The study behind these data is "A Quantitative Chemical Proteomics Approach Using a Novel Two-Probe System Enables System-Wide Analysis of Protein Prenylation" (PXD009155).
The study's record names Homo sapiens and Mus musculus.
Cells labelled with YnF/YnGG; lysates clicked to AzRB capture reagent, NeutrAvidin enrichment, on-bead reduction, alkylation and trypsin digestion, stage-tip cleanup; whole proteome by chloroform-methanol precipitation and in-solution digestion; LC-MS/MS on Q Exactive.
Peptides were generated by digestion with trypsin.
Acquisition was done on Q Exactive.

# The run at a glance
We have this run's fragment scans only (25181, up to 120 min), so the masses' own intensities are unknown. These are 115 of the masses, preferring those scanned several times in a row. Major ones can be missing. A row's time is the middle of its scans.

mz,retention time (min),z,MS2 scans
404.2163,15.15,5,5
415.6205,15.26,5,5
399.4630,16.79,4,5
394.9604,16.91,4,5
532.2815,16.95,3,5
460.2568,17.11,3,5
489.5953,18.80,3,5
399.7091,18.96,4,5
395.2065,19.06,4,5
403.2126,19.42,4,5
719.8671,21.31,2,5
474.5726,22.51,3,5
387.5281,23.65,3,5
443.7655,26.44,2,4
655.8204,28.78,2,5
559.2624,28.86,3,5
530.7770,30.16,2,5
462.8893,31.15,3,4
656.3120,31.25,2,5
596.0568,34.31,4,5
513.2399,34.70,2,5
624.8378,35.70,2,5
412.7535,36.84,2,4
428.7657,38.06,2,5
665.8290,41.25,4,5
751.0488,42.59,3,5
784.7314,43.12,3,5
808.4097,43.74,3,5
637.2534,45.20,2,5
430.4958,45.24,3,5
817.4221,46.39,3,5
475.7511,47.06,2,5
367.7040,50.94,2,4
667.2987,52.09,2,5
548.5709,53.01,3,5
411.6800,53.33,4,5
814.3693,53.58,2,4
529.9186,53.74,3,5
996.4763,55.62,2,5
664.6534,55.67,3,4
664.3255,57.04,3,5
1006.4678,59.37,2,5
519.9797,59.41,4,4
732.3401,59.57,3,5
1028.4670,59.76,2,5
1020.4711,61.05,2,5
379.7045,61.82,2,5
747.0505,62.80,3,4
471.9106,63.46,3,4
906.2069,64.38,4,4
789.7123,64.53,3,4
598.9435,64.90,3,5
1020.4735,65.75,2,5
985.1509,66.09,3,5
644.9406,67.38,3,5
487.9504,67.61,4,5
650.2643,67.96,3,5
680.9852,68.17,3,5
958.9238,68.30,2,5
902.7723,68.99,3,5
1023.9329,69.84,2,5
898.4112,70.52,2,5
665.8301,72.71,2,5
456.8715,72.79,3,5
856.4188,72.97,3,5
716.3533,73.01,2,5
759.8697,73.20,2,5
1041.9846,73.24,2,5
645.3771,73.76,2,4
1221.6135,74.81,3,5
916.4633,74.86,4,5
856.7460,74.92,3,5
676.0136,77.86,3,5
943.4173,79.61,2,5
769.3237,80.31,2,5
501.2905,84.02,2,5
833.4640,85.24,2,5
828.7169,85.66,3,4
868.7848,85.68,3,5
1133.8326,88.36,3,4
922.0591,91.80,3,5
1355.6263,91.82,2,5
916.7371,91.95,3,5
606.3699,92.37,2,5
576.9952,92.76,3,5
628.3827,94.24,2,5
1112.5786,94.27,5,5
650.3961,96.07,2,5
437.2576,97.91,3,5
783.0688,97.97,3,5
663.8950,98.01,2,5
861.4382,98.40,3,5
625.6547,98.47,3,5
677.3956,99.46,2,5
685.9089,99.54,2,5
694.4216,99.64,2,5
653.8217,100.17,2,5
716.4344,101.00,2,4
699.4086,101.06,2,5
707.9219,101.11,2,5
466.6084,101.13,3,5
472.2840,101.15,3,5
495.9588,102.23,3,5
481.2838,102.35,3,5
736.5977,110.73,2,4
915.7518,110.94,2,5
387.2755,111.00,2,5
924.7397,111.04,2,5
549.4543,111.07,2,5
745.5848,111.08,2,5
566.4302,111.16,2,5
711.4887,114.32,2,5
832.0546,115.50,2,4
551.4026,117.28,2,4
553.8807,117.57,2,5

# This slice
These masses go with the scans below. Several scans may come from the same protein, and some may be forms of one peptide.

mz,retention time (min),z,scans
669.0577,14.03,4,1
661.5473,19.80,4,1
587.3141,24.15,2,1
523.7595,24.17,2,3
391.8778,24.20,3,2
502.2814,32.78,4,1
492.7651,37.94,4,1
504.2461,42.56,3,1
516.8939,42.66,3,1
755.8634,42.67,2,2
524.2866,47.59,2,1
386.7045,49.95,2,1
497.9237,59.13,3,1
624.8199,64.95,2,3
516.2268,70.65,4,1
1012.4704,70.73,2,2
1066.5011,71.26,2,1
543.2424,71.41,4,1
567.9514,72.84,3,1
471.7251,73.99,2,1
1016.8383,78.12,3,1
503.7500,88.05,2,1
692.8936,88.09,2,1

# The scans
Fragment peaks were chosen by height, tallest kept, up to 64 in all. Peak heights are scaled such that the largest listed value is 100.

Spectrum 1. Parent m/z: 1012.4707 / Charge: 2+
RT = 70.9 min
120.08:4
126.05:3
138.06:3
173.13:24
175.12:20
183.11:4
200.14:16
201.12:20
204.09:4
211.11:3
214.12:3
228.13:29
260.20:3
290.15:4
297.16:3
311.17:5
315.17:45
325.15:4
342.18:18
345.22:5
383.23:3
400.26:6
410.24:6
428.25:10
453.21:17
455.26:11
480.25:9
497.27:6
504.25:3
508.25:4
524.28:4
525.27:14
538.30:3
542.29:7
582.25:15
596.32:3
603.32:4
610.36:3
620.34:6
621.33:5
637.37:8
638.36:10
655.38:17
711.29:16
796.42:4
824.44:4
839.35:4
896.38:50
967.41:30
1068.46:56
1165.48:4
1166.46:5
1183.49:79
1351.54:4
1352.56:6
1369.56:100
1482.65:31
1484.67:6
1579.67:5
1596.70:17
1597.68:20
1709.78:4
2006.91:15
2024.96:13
Proposed sequence: TVNLNLWDTAGQEEYDR
Confidence: very strong
Fragment assignments: 175.12 y1 | 290.15 y2 | 453.21 y3 | 582.25 y4 | 711.29 y5 | 839.35 y6 | 896.38 y7 | 967.41 y8 | 1068.46 y9 | 1183.49 y10 | 1369.56 y11 | 1482.65 y12 | 1596.70 y13 | 1709.78 y14 | 201.12 b2 | 315.17 b3 | 428.25 b4 | 542.29 b5 | 655.38 b6 | 1165.48 y10-18 | 1166.46 y10-17 | 1579.67 y13-17 | 183.11 b2-18 | 297.16 b3-18 | 410.24 b4-18 | 524.28 b5-18 | 525.27 b5-17 | 637.37 b6-18 | 638.36 b6-17 | 824.44 b7-17 | 173.13 a2 | 400.26 a4 | 200.14 internal NL-28 | 214.12 internal VN | 228.13 internal NL | 342.18 internal NLN | 455.26 internal NLNL

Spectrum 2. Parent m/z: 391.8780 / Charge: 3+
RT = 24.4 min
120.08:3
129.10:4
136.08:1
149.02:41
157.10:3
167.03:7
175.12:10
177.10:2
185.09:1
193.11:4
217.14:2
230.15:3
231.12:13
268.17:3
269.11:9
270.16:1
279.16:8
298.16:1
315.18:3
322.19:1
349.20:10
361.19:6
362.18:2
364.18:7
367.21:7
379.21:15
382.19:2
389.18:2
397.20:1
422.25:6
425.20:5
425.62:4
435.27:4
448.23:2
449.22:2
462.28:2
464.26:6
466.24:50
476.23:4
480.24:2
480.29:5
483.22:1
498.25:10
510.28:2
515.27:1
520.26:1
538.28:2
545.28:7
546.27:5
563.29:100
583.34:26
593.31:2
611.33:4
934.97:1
Proposed sequence: TKHMLPSGFR
Confidence: very strong
Fragment assignments: 175.12 y1 | 322.19 y2 | 379.21 y3 | 466.24 y4 | 563.29 y5 | 230.15 b2 | 367.21 b3 | 498.25 b4 | 611.33 b5 | 362.18 y3-17 | 448.23 y4-18 | 449.22 y4-17 | 545.28 y5-18 | 349.20 b3-18 | 480.24 b4-18 | 583.34 a5 | 157.10 internal PS-28 | 185.09 internal PS | 269.11 internal HM | 382.19 internal HML | 389.18 internal PSGF | 397.20 internal KHM

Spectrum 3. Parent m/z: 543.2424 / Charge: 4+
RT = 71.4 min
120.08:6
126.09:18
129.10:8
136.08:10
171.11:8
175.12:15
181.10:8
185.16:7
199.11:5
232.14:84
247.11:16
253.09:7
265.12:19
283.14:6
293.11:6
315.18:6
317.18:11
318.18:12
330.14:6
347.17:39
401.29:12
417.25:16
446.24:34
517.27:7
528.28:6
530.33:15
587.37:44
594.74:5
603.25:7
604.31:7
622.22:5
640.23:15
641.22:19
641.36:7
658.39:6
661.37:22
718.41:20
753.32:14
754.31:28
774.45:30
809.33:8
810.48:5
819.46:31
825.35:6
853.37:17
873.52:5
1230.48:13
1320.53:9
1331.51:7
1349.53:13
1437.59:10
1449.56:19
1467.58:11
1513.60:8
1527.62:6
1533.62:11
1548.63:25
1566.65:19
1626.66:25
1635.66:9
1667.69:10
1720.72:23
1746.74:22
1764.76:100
Proposed sequence: EYIPTVFDNYSAQSAVDGR plus a potassium ion in place of a proton (+37.956 Da), site not determined
Confidence: strong
Fragment assignments: 175.12 y1 | 232.14 y2 | 347.17 y3 | 446.24 y4 | 517.27 y5 | 604.31 y6 | 1320.53 y12 | 1467.58 y13 | 1667.69 y15 | 1764.76 y16 | 293.11 b2 | 1566.65 b13 | 330.14 y3-17 | 1449.56 y13-18 | 825.35 y15-18^2+ | 1746.74 y16-18 | 1349.53 b11-18 | 1548.63 b13-18 | 1635.66 b14-18 | 265.12 a2 | 171.11 internal AV | 181.10 internal PT-18 | 199.11 internal PT | 120.08 imm F | 136.08 imm Y

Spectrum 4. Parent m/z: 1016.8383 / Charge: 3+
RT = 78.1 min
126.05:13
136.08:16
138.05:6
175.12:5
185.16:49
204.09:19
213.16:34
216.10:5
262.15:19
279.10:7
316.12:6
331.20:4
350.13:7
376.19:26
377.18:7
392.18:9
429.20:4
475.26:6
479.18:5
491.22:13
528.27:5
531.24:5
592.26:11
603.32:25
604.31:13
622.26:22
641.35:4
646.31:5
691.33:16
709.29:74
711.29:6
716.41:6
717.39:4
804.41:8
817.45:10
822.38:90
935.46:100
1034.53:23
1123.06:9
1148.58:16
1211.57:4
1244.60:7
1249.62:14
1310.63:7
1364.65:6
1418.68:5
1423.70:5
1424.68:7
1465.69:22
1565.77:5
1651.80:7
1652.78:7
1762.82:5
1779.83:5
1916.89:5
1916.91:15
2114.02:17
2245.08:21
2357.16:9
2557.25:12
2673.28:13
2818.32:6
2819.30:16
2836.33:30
Proposed sequence: VLYDAEISQIHQSVTDTNVILSMDNSR
Confidence: very strong
Fragment assignments: 175.12 y1 | 262.15 y2 | 376.19 y3 | 491.22 y4 | 622.26 y5 | 709.29 y6 | 822.38 y7 | 935.46 y8 | 1034.53 y9 | 1148.58 y10 | 1249.62 y11 | 1364.65 y12 | 1465.69 y13 | 1651.80 y15 | 1779.83 y16 | 1916.91 y17 | 2245.08 y20 | 1123.06 y20^2+ | 2836.33 y25 | 1418.68 y25^2+ | 213.16 b2 | 691.33 b6 | 804.41 b7 | 2114.02 b19 | 2673.28 b24 | 1762.82 y16-17 | 2818.32 y25-18 | 2819.30 y25-17 | 1565.77 b14-18 | 185.16 a2 | 216.10 internal SQ | 279.10 internal YD | 316.12 internal DAE | 350.13 internal YDA | 392.18 internal LYD | 429.20 internal DAEI | 479.18 internal YDAE | 136.08 imm Y

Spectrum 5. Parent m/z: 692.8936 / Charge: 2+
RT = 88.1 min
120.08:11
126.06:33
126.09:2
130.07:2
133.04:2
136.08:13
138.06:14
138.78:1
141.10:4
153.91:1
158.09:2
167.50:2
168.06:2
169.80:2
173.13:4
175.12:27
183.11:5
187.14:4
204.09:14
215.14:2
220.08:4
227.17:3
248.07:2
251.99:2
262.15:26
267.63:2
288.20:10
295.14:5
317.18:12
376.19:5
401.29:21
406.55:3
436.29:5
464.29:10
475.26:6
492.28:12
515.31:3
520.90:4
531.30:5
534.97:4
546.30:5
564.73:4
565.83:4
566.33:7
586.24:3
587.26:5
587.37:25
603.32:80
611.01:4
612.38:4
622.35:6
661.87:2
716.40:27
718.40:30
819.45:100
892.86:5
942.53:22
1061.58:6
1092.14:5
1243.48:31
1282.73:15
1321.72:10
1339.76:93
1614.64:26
Proposed sequence: unassigned

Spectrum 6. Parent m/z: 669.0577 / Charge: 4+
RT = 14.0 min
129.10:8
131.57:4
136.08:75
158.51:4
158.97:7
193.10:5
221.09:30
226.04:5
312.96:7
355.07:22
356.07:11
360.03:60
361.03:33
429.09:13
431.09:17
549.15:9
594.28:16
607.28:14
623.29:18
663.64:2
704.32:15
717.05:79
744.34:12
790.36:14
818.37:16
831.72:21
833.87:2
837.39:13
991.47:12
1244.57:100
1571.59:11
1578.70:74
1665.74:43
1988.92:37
Proposed sequence: YGSGGGSKGGSISGGGYGSGGGK[Carbamidomethyl]HSSGGGSR
Confidence: very weak
Competing matches: YGSGGGSK[Carbamidomethyl]GGSISGGGYGSGGGKHSSGGGSR - very weak
Localization is not certain.
Fragment assignments (first sequence): 607.28 y7 | 744.34 y8 | 594.28 y13^2+ | 1244.57 y14 | 704.32 y15^2+ | 1578.70 y18 | 1665.74 y19 | 837.39 y30^3+ | 221.09 b2 | 790.36 b10-18 | 193.10 a2 | 136.08 imm Y

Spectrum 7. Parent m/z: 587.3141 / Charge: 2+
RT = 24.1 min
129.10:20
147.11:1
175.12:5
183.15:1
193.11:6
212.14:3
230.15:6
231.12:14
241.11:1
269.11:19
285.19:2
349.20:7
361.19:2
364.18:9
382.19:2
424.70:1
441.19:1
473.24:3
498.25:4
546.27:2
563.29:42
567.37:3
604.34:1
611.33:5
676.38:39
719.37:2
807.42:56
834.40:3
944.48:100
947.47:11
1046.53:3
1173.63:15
The same neutral mass as scan 2, in a different charge state and at about the same time. Shared peaks include that scan's b2, b4, b5, y1 and y5.
Proposed sequence: TKHMLPSGFR
Confidence: very strong
Fragment assignments: 175.12 y1 | 563.29 y5 | 676.38 y6 | 807.42 y7 | 944.48 y8 | 230.15 b2 | 498.25 b4 | 611.33 b5 | 546.27 y5-17 | 212.14 b2-18 | 349.20 b3-18 | 241.11 internal HM-28 | 269.11 internal HM | 382.19 internal HML

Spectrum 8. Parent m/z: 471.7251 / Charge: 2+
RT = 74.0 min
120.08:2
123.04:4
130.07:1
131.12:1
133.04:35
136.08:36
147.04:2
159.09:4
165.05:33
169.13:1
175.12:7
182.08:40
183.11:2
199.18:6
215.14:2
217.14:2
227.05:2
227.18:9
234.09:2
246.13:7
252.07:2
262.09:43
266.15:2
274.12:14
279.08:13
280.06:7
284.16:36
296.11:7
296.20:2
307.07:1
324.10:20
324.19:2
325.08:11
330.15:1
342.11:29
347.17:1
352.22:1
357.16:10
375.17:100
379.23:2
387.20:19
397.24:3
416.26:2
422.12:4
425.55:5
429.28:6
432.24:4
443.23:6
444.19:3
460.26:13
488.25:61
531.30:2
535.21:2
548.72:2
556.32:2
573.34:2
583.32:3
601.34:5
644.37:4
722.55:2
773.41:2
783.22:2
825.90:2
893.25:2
Proposed sequence: TC[Carbamidomethyl]LLIC[Carbamidomethyl]Y
Confidence: strong
Fragment assignments: 182.08 y1 | 342.11 y2 | 262.09 b2 | 375.17 b3 | 488.25 b4 | 601.34 b5 | 324.10 y2-18 | 357.16 b3-18 | 583.32 b5-18 | 234.09 a2 | 347.17 a3 | 460.26 a4 | 573.34 a5 | 199.18 internal LL-28 | 227.18 internal LL | 246.13 internal C[Carbamidomethyl]L-28 | 274.12 internal C[Carbamidomethyl]L | 387.20 internal C[Carbamidomethyl]LL | 133.04 imm C(cam) | 136.08 imm Y

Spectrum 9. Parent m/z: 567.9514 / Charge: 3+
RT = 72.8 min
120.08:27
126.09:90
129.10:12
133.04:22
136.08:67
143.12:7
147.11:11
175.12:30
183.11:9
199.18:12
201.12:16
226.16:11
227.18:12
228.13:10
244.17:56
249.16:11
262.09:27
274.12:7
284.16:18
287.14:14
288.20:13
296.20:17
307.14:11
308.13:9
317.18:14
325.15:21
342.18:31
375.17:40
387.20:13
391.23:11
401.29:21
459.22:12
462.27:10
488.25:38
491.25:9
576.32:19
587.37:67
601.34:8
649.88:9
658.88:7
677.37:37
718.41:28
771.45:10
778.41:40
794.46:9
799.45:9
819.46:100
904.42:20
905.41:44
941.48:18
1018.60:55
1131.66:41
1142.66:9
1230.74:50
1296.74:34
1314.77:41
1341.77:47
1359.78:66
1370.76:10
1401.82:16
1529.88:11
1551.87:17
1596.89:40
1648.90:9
Compared with scan 8, the neutral mass is about 759.40 Da heavier. The peaks in common include scan 8's b2, b3, b4 and b5. Shifted by that mass: that scan's y1 to 941.48 (y8 here).
Proposed sequence: TC[Carbamidomethyl]LLIC[Carbamidomethyl]YTTNAFPK
Confidence: very strong
Fragment assignments: 147.11 y1 | 244.17 y2 | 391.23 y3 | 462.27 y4 | 576.32 y5 | 677.37 y6 | 778.41 y7 | 941.48 y8 | 262.09 b2 | 375.17 b3 | 488.25 b4 | 601.34 b5 | 129.10 y1-18 | 226.16 y2-18 | 287.14 internal TNA | 387.20 internal C[Carbamidomethyl]LL | 133.04 imm C(cam) | 136.08 imm Y

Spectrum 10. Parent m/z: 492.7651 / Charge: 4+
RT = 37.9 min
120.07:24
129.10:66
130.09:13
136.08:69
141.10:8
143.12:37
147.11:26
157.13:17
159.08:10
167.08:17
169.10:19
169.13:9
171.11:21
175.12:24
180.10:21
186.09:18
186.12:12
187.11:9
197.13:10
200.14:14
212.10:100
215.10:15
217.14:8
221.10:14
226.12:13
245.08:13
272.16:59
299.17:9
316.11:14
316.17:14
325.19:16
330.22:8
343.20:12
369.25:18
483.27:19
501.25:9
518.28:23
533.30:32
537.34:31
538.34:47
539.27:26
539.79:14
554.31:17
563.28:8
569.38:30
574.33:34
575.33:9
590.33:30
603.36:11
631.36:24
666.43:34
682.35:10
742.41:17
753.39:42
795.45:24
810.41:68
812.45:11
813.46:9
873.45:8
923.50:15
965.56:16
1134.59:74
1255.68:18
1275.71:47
Proposed sequence: FKGQILM[Oxidation]PNIGYGSNK[Carbamidomethyl]K
Confidence: moderate
Fragment assignments: 147.11 y1 | 533.30 y4 | 590.33 y5 | 753.39 y6 | 810.41 y7 | 923.50 y8 | 1134.59 y10 | 574.33 b5 | 129.10 y1-18 | 130.09 y1-17 | 316.17 b3-17 | 299.17 internal GQI | 325.19 internal PNI | 136.08 imm Y

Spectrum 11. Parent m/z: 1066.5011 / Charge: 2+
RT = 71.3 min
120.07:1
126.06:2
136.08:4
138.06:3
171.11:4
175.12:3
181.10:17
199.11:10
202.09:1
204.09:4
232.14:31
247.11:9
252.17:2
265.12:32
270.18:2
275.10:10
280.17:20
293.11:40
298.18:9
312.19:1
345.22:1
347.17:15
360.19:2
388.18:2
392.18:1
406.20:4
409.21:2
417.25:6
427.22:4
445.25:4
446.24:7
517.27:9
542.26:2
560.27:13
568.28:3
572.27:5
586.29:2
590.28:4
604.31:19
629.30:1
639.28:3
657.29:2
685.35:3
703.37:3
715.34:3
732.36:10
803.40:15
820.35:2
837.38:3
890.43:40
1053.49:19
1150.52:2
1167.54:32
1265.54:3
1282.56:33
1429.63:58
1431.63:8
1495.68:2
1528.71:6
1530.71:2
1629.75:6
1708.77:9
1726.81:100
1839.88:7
Against scan 3, this peptide measures about 37.95 Da lighter. Shared peaks include that scan's b2, y1, y2, y3, y4 and y5. Shifted by that mass: that scan's b13 to 1528.71, y12 to 1282.56, y13 to 1429.63, y15 to 1629.75, y16 to 1726.81.
Proposed sequence: EYIPTVFDNYSAQSAVDGR
Confidence: very strong
Fragment assignments: 175.12 y1 | 232.14 y2 | 347.17 y3 | 446.24 y4 | 517.27 y5 | 732.36 y7 | 803.40 y8 | 890.43 y9 | 1053.49 y10 | 1167.54 y11 | 1282.56 y12 | 1429.63 y13 | 1629.75 y15 | 1726.81 y16 | 1839.88 y17 | 293.11 b2 | 406.20 b3 | 703.37 b6 | 1528.71 b13 | 715.34 y7-17 | 1150.52 y11-17 | 1265.54 y12-17 | 275.10 b2-18 | 388.18 b3-18 | 586.29 b5-18 | 685.35 b6-18 | 265.12 a2 | 171.11 internal AV | 181.10 internal PT-18 | 199.11 internal PT | 280.17 internal PTV-18 | 298.18 internal PTV | 312.19 internal IPT | 445.25 internal PTVF | 560.27 internal PTVFD | 136.08 imm Y

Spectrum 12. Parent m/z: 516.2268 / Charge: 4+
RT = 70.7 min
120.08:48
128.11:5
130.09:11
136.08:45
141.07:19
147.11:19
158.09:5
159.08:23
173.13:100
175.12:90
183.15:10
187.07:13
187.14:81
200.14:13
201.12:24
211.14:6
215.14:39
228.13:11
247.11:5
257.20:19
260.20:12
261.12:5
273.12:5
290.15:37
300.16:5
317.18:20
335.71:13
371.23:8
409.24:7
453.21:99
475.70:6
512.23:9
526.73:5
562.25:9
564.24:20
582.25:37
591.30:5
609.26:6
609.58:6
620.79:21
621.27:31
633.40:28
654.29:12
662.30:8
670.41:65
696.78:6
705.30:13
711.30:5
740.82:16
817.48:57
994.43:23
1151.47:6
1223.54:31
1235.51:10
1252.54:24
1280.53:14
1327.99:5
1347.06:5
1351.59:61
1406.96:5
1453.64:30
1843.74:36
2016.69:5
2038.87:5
Against scan 1, the neutral mass is about 37.95 Da heavier. Recurring here: scan 1's b2, y1, y2, y3, y4 and y5.
Proposed sequence: TVNLNLWDTAGQEEYDR + a calcium ion in place of two protons (+37.947 Da) (site open)
Confidence: strong
Fragment assignments: 175.12 y1 | 290.15 y2 | 453.21 y3 | 582.25 y4 | 711.30 y5 | 201.12 b2 | 994.43 b8 | 1223.54 b11 | 1351.59 b12 | 158.09 y1-17 | 273.12 y2-17 | 564.24 y4-18 | 1843.74 y15-18 | 173.13 a2 | 200.14 internal NL-28 | 228.13 internal NL | 136.08 imm Y

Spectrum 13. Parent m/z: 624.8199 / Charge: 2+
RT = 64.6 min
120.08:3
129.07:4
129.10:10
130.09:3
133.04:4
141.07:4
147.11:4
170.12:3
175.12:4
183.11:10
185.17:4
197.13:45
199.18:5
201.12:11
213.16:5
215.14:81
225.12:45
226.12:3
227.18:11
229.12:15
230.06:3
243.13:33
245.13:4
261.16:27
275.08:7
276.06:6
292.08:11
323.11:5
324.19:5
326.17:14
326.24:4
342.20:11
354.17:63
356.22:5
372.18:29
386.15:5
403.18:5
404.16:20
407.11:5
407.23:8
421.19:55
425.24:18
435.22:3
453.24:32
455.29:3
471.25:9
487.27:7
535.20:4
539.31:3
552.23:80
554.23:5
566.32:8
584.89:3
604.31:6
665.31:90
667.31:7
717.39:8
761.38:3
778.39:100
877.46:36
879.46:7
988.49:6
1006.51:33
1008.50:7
Proposed sequence: ELEVLLMC[Carbamidomethyl]NK
Confidence: very strong
Fragment assignments: 147.11 y1 | 261.16 y2 | 421.19 y3 | 552.23 y4 | 665.31 y5 | 778.39 y6 | 877.46 y7 | 1006.51 y8 | 243.13 b2 | 372.18 b3 | 471.25 b4 | 129.10 y1-18 | 130.09 y1-17 | 403.18 y3-18 | 404.16 y3-17 | 535.20 y4-17 | 761.38 y6-17 | 225.12 b2-18 | 354.17 b3-18 | 453.24 b4-18 | 566.32 b5-18 | 215.14 a2 | 185.17 internal VL-28 | 199.18 internal LL-28 | 201.12 internal EV-28 | 213.16 internal VL | 227.18 internal LL | 229.12 internal EV | 245.13 internal LM | 275.08 internal C[Carbamidomethyl]N | 292.08 internal MC[Carbamidomethyl] | 324.19 internal LEV-18 | 326.24 internal VLL | 342.20 internal LEV | 455.29 internal LEVL | 133.04 imm C(cam)

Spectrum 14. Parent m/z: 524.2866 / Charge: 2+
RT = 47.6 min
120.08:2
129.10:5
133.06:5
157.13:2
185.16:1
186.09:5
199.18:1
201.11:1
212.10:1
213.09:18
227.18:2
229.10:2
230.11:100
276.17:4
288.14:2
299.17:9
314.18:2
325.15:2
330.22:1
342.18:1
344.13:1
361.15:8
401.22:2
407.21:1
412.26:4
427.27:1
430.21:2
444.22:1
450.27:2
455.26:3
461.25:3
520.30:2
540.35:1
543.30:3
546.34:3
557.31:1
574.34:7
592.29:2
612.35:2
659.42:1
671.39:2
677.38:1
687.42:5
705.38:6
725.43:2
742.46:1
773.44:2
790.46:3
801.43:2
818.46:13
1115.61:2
Proposed sequence: FKGQILMPN
Confidence: very strong
Fragment assignments: 133.06 y1 | 230.11 y2 | 361.15 y3 | 276.17 b2 | 461.25 b4 | 574.34 b5 | 687.42 b6 | 818.46 b7 | 212.10 y2-18 | 213.09 y2-17 | 344.13 y3-17 | 444.22 b4-17 | 557.31 b5-17 | 801.43 b7-17 | 401.22 b7-17^2+ | 546.34 a5 | 659.42 a6 | 790.46 a7 | 186.09 internal GQ | 199.18 internal IL-28 | 201.11 internal MP-28 | 227.18 internal IL | 229.10 internal MP | 299.17 internal GQI | 314.18 internal KGQ | 412.26 internal GQIL | 427.27 internal KGQI

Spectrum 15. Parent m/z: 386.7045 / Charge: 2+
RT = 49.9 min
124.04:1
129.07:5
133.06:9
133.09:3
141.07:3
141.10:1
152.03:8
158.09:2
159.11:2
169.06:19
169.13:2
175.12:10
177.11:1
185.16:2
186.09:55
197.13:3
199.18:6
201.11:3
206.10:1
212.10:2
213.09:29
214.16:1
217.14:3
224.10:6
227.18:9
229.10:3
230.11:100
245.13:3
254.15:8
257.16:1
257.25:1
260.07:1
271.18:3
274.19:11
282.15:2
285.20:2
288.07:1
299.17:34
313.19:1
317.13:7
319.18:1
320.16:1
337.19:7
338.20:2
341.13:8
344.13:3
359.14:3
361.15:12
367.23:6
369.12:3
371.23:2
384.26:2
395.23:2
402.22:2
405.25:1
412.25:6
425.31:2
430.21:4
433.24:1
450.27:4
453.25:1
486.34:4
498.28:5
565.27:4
Relative to scan 14, this peptide measures about 275.16 Da lighter. The peaks in common include scan 14's y1, y2 and y3. Moved by the same mass: that scan's b4 to 186.09 (b2 here), b5 to 299.17 (b3 here), b6 to 412.25 (b4 here).
Proposed sequence: GQILMPN
Confidence: strong
Fragment assignments: 133.06 y1 | 230.11 y2 | 361.15 y3 | 186.09 b2 | 299.17 b3 | 412.25 b4 | 212.10 y2-18 | 213.09 y2-17 | 344.13 y3-17 | 169.06 b2-17 | 282.15 b3-17 | 395.23 b4-17 | 158.09 a2 | 271.18 a3 | 384.26 a4 | 199.18 internal IL-28 | 201.11 internal MP-28 | 217.14 internal LM-28 | 227.18 internal IL | 229.10 internal MP | 245.13 internal LM

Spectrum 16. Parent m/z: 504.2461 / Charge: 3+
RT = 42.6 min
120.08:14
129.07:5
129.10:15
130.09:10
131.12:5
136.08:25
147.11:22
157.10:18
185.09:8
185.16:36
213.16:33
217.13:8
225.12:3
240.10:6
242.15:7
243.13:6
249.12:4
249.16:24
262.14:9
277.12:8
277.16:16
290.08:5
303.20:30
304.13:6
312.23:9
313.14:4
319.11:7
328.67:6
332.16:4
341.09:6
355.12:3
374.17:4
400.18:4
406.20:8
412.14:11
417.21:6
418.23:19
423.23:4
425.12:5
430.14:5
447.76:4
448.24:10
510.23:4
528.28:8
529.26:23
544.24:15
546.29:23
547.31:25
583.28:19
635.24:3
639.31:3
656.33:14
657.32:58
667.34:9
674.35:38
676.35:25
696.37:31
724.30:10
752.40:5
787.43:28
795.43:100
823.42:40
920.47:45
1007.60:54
Proposed sequence: YLEC[Carbamidomethyl]SALQQDGVK
Confidence: very strong
Fragment assignments: 147.11 y1 | 303.20 y3 | 418.23 y4 | 546.29 y5 | 674.35 y6 | 787.43 y7 | 277.16 b2 | 406.20 b3 | 724.30 b6 | 129.10 y1-18 | 130.09 y1-17 | 528.28 y5-18 | 529.26 y5-17 | 656.33 y6-18 | 657.32 y6-17 | 328.67 y6-18^2+ | 249.16 a2 | 319.11 internal C[Carbamidomethyl]SA | 400.18 internal QDGV | 136.08 imm Y

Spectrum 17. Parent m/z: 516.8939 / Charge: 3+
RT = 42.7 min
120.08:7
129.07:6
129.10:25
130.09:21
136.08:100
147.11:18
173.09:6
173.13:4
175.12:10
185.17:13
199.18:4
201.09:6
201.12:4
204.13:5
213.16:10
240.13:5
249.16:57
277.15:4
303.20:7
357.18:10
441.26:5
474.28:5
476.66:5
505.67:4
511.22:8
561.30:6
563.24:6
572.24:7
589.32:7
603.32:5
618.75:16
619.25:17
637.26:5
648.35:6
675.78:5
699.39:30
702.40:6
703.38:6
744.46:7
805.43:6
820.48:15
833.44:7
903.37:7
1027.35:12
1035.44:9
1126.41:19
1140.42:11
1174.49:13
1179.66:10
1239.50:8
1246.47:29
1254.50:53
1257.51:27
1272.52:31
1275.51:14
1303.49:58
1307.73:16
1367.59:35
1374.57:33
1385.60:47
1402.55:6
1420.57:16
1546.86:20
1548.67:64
Relative to scan 16, the neutral mass is about 37.94 Da heavier. Shared peaks include that scan's b2, y1 and y3.
Proposed sequence: YLEC[Carbamidomethyl]SALQQDGVK and a calcium ion in place of two protons (+37.947 Da), position not fixed by the fragments
Confidence: strong
Fragment assignments: 147.11 y1 | 303.20 y3 | 572.24 y10^2+ | 1272.52 y11 | 1385.60 y12 | 277.15 b2 | 1246.47 b10 | 1303.49 b11 | 1402.55 b12 | 129.10 y1-18 | 130.09 y1-17 | 563.24 y10-18^2+ | 1254.50 y11-18 | 1367.59 y12-18 | 249.16 a2 | 1374.57 a12 | 511.22 p-17^3+ | 1548.67 p | 136.08 imm Y

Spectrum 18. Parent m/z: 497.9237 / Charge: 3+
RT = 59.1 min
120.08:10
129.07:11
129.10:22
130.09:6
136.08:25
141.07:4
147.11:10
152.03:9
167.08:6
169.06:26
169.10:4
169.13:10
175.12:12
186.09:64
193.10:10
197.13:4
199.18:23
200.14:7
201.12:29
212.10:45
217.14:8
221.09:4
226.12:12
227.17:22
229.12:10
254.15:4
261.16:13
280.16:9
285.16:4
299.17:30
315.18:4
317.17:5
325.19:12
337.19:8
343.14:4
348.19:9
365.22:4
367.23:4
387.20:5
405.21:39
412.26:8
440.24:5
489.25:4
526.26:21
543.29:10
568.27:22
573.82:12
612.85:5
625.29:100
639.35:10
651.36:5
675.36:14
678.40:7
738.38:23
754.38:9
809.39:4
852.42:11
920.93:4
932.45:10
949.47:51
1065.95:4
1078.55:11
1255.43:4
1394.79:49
Against scan 15, this peptide measures about 719.35 Da heavier. Shared peaks include that scan's b2, b3 and b4. Shifted by that mass: that scan's y1 to 852.42 (y8 here), y2 to 949.47 (y9 here).
Proposed sequence: GQILMPNIGYGSNK
Confidence: very strong
Fragment assignments: 147.11 y1 | 261.16 y2 | 348.19 y3 | 405.21 y4 | 568.27 y5 | 625.29 y6 | 738.38 y7 | 852.42 y8 | 949.47 y9 | 186.09 b2 | 299.17 b3 | 412.26 b4 | 543.29 b5 | 754.38 b7 | 129.10 y1-18 | 130.09 y1-17 | 387.20 y4-18 | 932.45 y9-17 | 169.06 b2-17 | 526.26 b5-17 | 193.10 internal GY-28 | 199.18 internal IL-28 | 212.10 internal PN | 221.09 internal GY | 227.17 internal IL | 285.16 internal NIG | 325.19 internal PNI | 343.14 internal MPN | 136.08 imm Y

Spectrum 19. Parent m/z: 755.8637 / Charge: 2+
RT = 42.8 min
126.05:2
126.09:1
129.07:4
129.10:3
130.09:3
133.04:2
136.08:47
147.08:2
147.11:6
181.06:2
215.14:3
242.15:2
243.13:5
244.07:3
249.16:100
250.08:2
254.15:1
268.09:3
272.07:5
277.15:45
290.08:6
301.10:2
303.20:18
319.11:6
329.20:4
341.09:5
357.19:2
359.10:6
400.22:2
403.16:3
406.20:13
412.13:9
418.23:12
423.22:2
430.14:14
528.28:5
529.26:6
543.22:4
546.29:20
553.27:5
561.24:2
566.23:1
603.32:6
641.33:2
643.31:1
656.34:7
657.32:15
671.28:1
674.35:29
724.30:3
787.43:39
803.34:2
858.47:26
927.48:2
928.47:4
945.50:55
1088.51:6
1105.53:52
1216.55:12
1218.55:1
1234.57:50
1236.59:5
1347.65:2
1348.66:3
Same neutral mass as scan 16, in a different charge state and at about the same time. The peaks in common include that scan's b3, b6, y1, y3, y4, y5, y6 and y7.
Proposed sequence: YLEC[Carbamidomethyl]SALQQDGVK
Confidence: very strong
Fragment assignments: 147.11 y1 | 303.20 y3 | 418.23 y4 | 546.29 y5 | 674.35 y6 | 787.43 y7 | 858.47 y8 | 945.50 y9 | 1105.53 y10 | 553.27 y10^2+ | 1234.57 y11 | 1347.65 y12 | 277.15 b2 | 406.20 b3 | 566.23 b4 | 724.30 b6 | 129.10 y1-18 | 130.09 y1-17 | 529.26 y5-17 | 656.34 y6-18 | 657.32 y6-17 | 927.48 y9-18 | 928.47 y9-17 | 1088.51 y10-17 | 1216.55 y11-18 | 249.16 a2 | 215.14 internal LE-28 | 242.15 internal LQ | 243.13 internal LE | 272.07 internal EC[Carbamidomethyl]-18 | 290.08 internal EC[Carbamidomethyl] | 301.10 internal C[Carbamidomethyl]SA-18 | 319.11 internal C[Carbamidomethyl]SA | 403.16 internal LEC[Carbamidomethyl] | 133.04 imm C(cam) | 136.08 imm Y

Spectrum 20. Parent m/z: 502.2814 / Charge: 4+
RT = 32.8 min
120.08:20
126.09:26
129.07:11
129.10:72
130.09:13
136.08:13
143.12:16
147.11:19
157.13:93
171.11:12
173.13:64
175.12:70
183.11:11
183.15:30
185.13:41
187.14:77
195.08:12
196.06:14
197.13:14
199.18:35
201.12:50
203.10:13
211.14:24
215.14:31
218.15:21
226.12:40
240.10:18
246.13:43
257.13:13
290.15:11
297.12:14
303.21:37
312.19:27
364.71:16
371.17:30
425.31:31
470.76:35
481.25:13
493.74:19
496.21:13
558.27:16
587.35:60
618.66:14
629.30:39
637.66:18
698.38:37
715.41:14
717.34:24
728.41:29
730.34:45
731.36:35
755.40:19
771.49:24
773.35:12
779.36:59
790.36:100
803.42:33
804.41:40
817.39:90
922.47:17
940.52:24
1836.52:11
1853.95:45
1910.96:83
Proposed sequence: LKEQGQAPITPQQGQALAK
Confidence: strong
Fragment assignments: 147.11 y1 | 218.15 y2 | 587.35 y6 | 715.41 y7 | 940.52 y9 | 470.76 y9^2+ | 755.40 b7 | 129.10 y1-18 | 130.09 y1-17 | 201.12 y2-17 | 698.38 y7-17

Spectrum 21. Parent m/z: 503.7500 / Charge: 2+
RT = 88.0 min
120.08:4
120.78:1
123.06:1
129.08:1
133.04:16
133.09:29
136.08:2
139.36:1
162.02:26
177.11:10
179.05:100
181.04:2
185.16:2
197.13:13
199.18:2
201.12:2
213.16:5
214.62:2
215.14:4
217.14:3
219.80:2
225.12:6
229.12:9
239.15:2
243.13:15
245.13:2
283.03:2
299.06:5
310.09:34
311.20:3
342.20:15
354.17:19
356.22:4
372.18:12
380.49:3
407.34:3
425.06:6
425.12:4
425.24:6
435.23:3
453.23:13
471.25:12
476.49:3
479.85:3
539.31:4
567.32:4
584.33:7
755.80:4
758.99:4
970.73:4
Compared with scan 13, the neutral mass is about 242.14 Da lighter. Recurring here: that scan's b2, b3 and b4. Shifted by that mass: that scan's y3 to 179.05 (y1 here), y4 to 310.09 (y2 here).
Proposed sequence: ELEVLLMC[Carbamidomethyl]
Confidence: very strong
Fragment assignments: 179.05 y1 | 310.09 y2 | 243.13 b2 | 372.18 b3 | 471.25 b4 | 584.33 b5 | 225.12 b2-18 | 354.17 b3-18 | 453.23 b4-18 | 215.14 a2 | 185.16 internal VL-28 | 201.12 internal EV-28 | 213.16 internal VL | 217.14 internal LM-28 | 229.12 internal EV | 245.13 internal LM | 342.20 internal LEV | 133.04 imm C(cam)

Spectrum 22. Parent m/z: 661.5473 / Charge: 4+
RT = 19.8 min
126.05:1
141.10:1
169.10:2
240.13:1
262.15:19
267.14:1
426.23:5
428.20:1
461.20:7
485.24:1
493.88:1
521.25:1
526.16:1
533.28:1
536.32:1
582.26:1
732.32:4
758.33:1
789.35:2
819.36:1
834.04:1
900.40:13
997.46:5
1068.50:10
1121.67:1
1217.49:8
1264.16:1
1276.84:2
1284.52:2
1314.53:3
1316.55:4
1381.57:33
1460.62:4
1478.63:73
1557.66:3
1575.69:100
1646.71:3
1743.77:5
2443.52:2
Proposed sequence: SGDGSEKAPAPAPPPSGSTSC[Carbamidomethyl]GDRDSR
Confidence: strong
Fragment assignments: 262.15 y2 | 533.28 y4 | 267.14 y4^2+ | 1284.52 y12 | 1381.57 y13 | 461.20 y13^3+ | 1478.63 y14 | 1575.69 y15 | 1646.71 y16 | 1743.77 y17 | 732.32 b8 | 900.40 b10 | 997.46 b11 | 1068.50 b12 | 1460.62 y14-18 | 1557.66 y15-18 | 141.10 internal AP-28 | 169.10 internal AP | 240.13 internal APA

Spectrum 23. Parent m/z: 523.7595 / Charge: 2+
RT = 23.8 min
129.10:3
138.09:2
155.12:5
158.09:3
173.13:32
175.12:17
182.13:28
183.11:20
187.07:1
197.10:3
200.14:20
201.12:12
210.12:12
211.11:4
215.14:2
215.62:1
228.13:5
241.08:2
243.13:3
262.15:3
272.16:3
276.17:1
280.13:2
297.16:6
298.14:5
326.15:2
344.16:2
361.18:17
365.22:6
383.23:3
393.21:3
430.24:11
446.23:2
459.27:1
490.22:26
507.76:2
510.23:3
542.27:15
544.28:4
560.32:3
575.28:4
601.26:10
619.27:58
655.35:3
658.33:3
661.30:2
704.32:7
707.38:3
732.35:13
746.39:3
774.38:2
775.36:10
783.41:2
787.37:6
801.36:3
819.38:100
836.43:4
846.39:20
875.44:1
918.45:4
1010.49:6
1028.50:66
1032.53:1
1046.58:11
Proposed sequence: QVSIEEGER
Confidence: strong
Fragment assignments: 175.12 y1 | 361.18 y3 | 490.22 y4 | 619.27 y5 | 732.35 y6 | 819.38 y7 | 918.45 y8 | 228.13 b2 | 158.09 y1-17 | 344.16 y3-17 | 601.26 y5-18 | 210.12 b2-18 | 211.11 b2-17 | 297.16 b3-18 | 298.14 b3-17 | 200.14 a2 | 173.13 internal SI-28 | 183.11 internal SI-18 | 187.07 internal EG | 201.12 internal SI | 215.14 internal IE-28 | 243.13 internal IE

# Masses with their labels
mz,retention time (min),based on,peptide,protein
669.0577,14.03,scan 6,YGSGGGSKGGSISGGGYGSGGGK[Carbamidomethyl]HSSGGGSR (only a guess),"KRT2 (or a close relative), a contaminant, if the peptide is right"
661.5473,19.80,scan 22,SGDGSEKAPAPAPPPSGSTSC[Carbamidomethyl]GDRDSR,SCAF1
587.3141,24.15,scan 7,TKHMLPSGFR,RPL32
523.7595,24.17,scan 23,QVSIEEGER,RAB6A (or a close relative)
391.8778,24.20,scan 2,TKHMLPSGFR,RPL32
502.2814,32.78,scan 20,LKEQGQAPITPQQGQALAK,RHOG
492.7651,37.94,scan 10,FKGQILM[Oxidation]PNIGYGSNK[Carbamidomethyl]K (uncertain),"RPL32, if the peptide is right"
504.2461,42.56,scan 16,YLEC[Carbamidomethyl]SALQQDGVK,RHOG
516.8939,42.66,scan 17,"YLEC[Carbamidomethyl]SALQQDGVK, carrying a calcium ion in place of two protons (+37.947 Da) at an undetermined site",RHOG
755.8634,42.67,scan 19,YLEC[Carbamidomethyl]SALQQDGVK,RHOG
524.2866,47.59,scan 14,FKGQILMPN,RPL32 (or a close relative)
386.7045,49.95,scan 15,GQILMPN,RPL32 (or a close relative)
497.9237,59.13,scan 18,GQILMPNIGYGSNK,RPL32
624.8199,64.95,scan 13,ELEVLLMC[Carbamidomethyl]NK,RPL32
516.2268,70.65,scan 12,TVNLNLWDTAGQEEYDR with a calcium ion in place of two protons (+37.947 Da); the site is not settled,RHOG
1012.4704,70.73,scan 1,TVNLNLWDTAGQEEYDR,RHOG
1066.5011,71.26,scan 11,EYIPTVFDNYSAQSAVDGR,RHOG
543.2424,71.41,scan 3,EYIPTVFDNYSAQSAVDGR with a potassium ion in place of a proton (+37.956 Da) (unlocalised),RHOG
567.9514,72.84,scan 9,TC[Carbamidomethyl]LLIC[Carbamidomethyl]YTTNAFPK,RHOG
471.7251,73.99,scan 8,TC[Carbamidomethyl]LLIC[Carbamidomethyl]Y,RHOG
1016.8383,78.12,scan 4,VLYDAEISQIHQSVTDTNVILSMDNSR,"KRT2 (or a close relative), a contaminant"
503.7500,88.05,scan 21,ELEVLLMC[Carbamidomethyl],RPL32
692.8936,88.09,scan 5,unknown,-

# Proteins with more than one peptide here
- Scans 1, 3, 8, 9, 11, 12, 16, 17, 19 and 20: 6 peptides of Rho-related GTP-binding protein RhoG (RHOG, P84095). These scans cover residues 17-66, 129-147 and 154-166 of its 191 residues.
- Scans 2, 7, 13, 14, 15, 18 and 21: 6 peptides of Large ribosomal subunit protein eL32 (RPL32, P62910). These scans cover residues 49-64, 66-75 and 84-93 of its 135 residues. 2 of the peptides could also come from a close relative. Scan 10 may belong here too.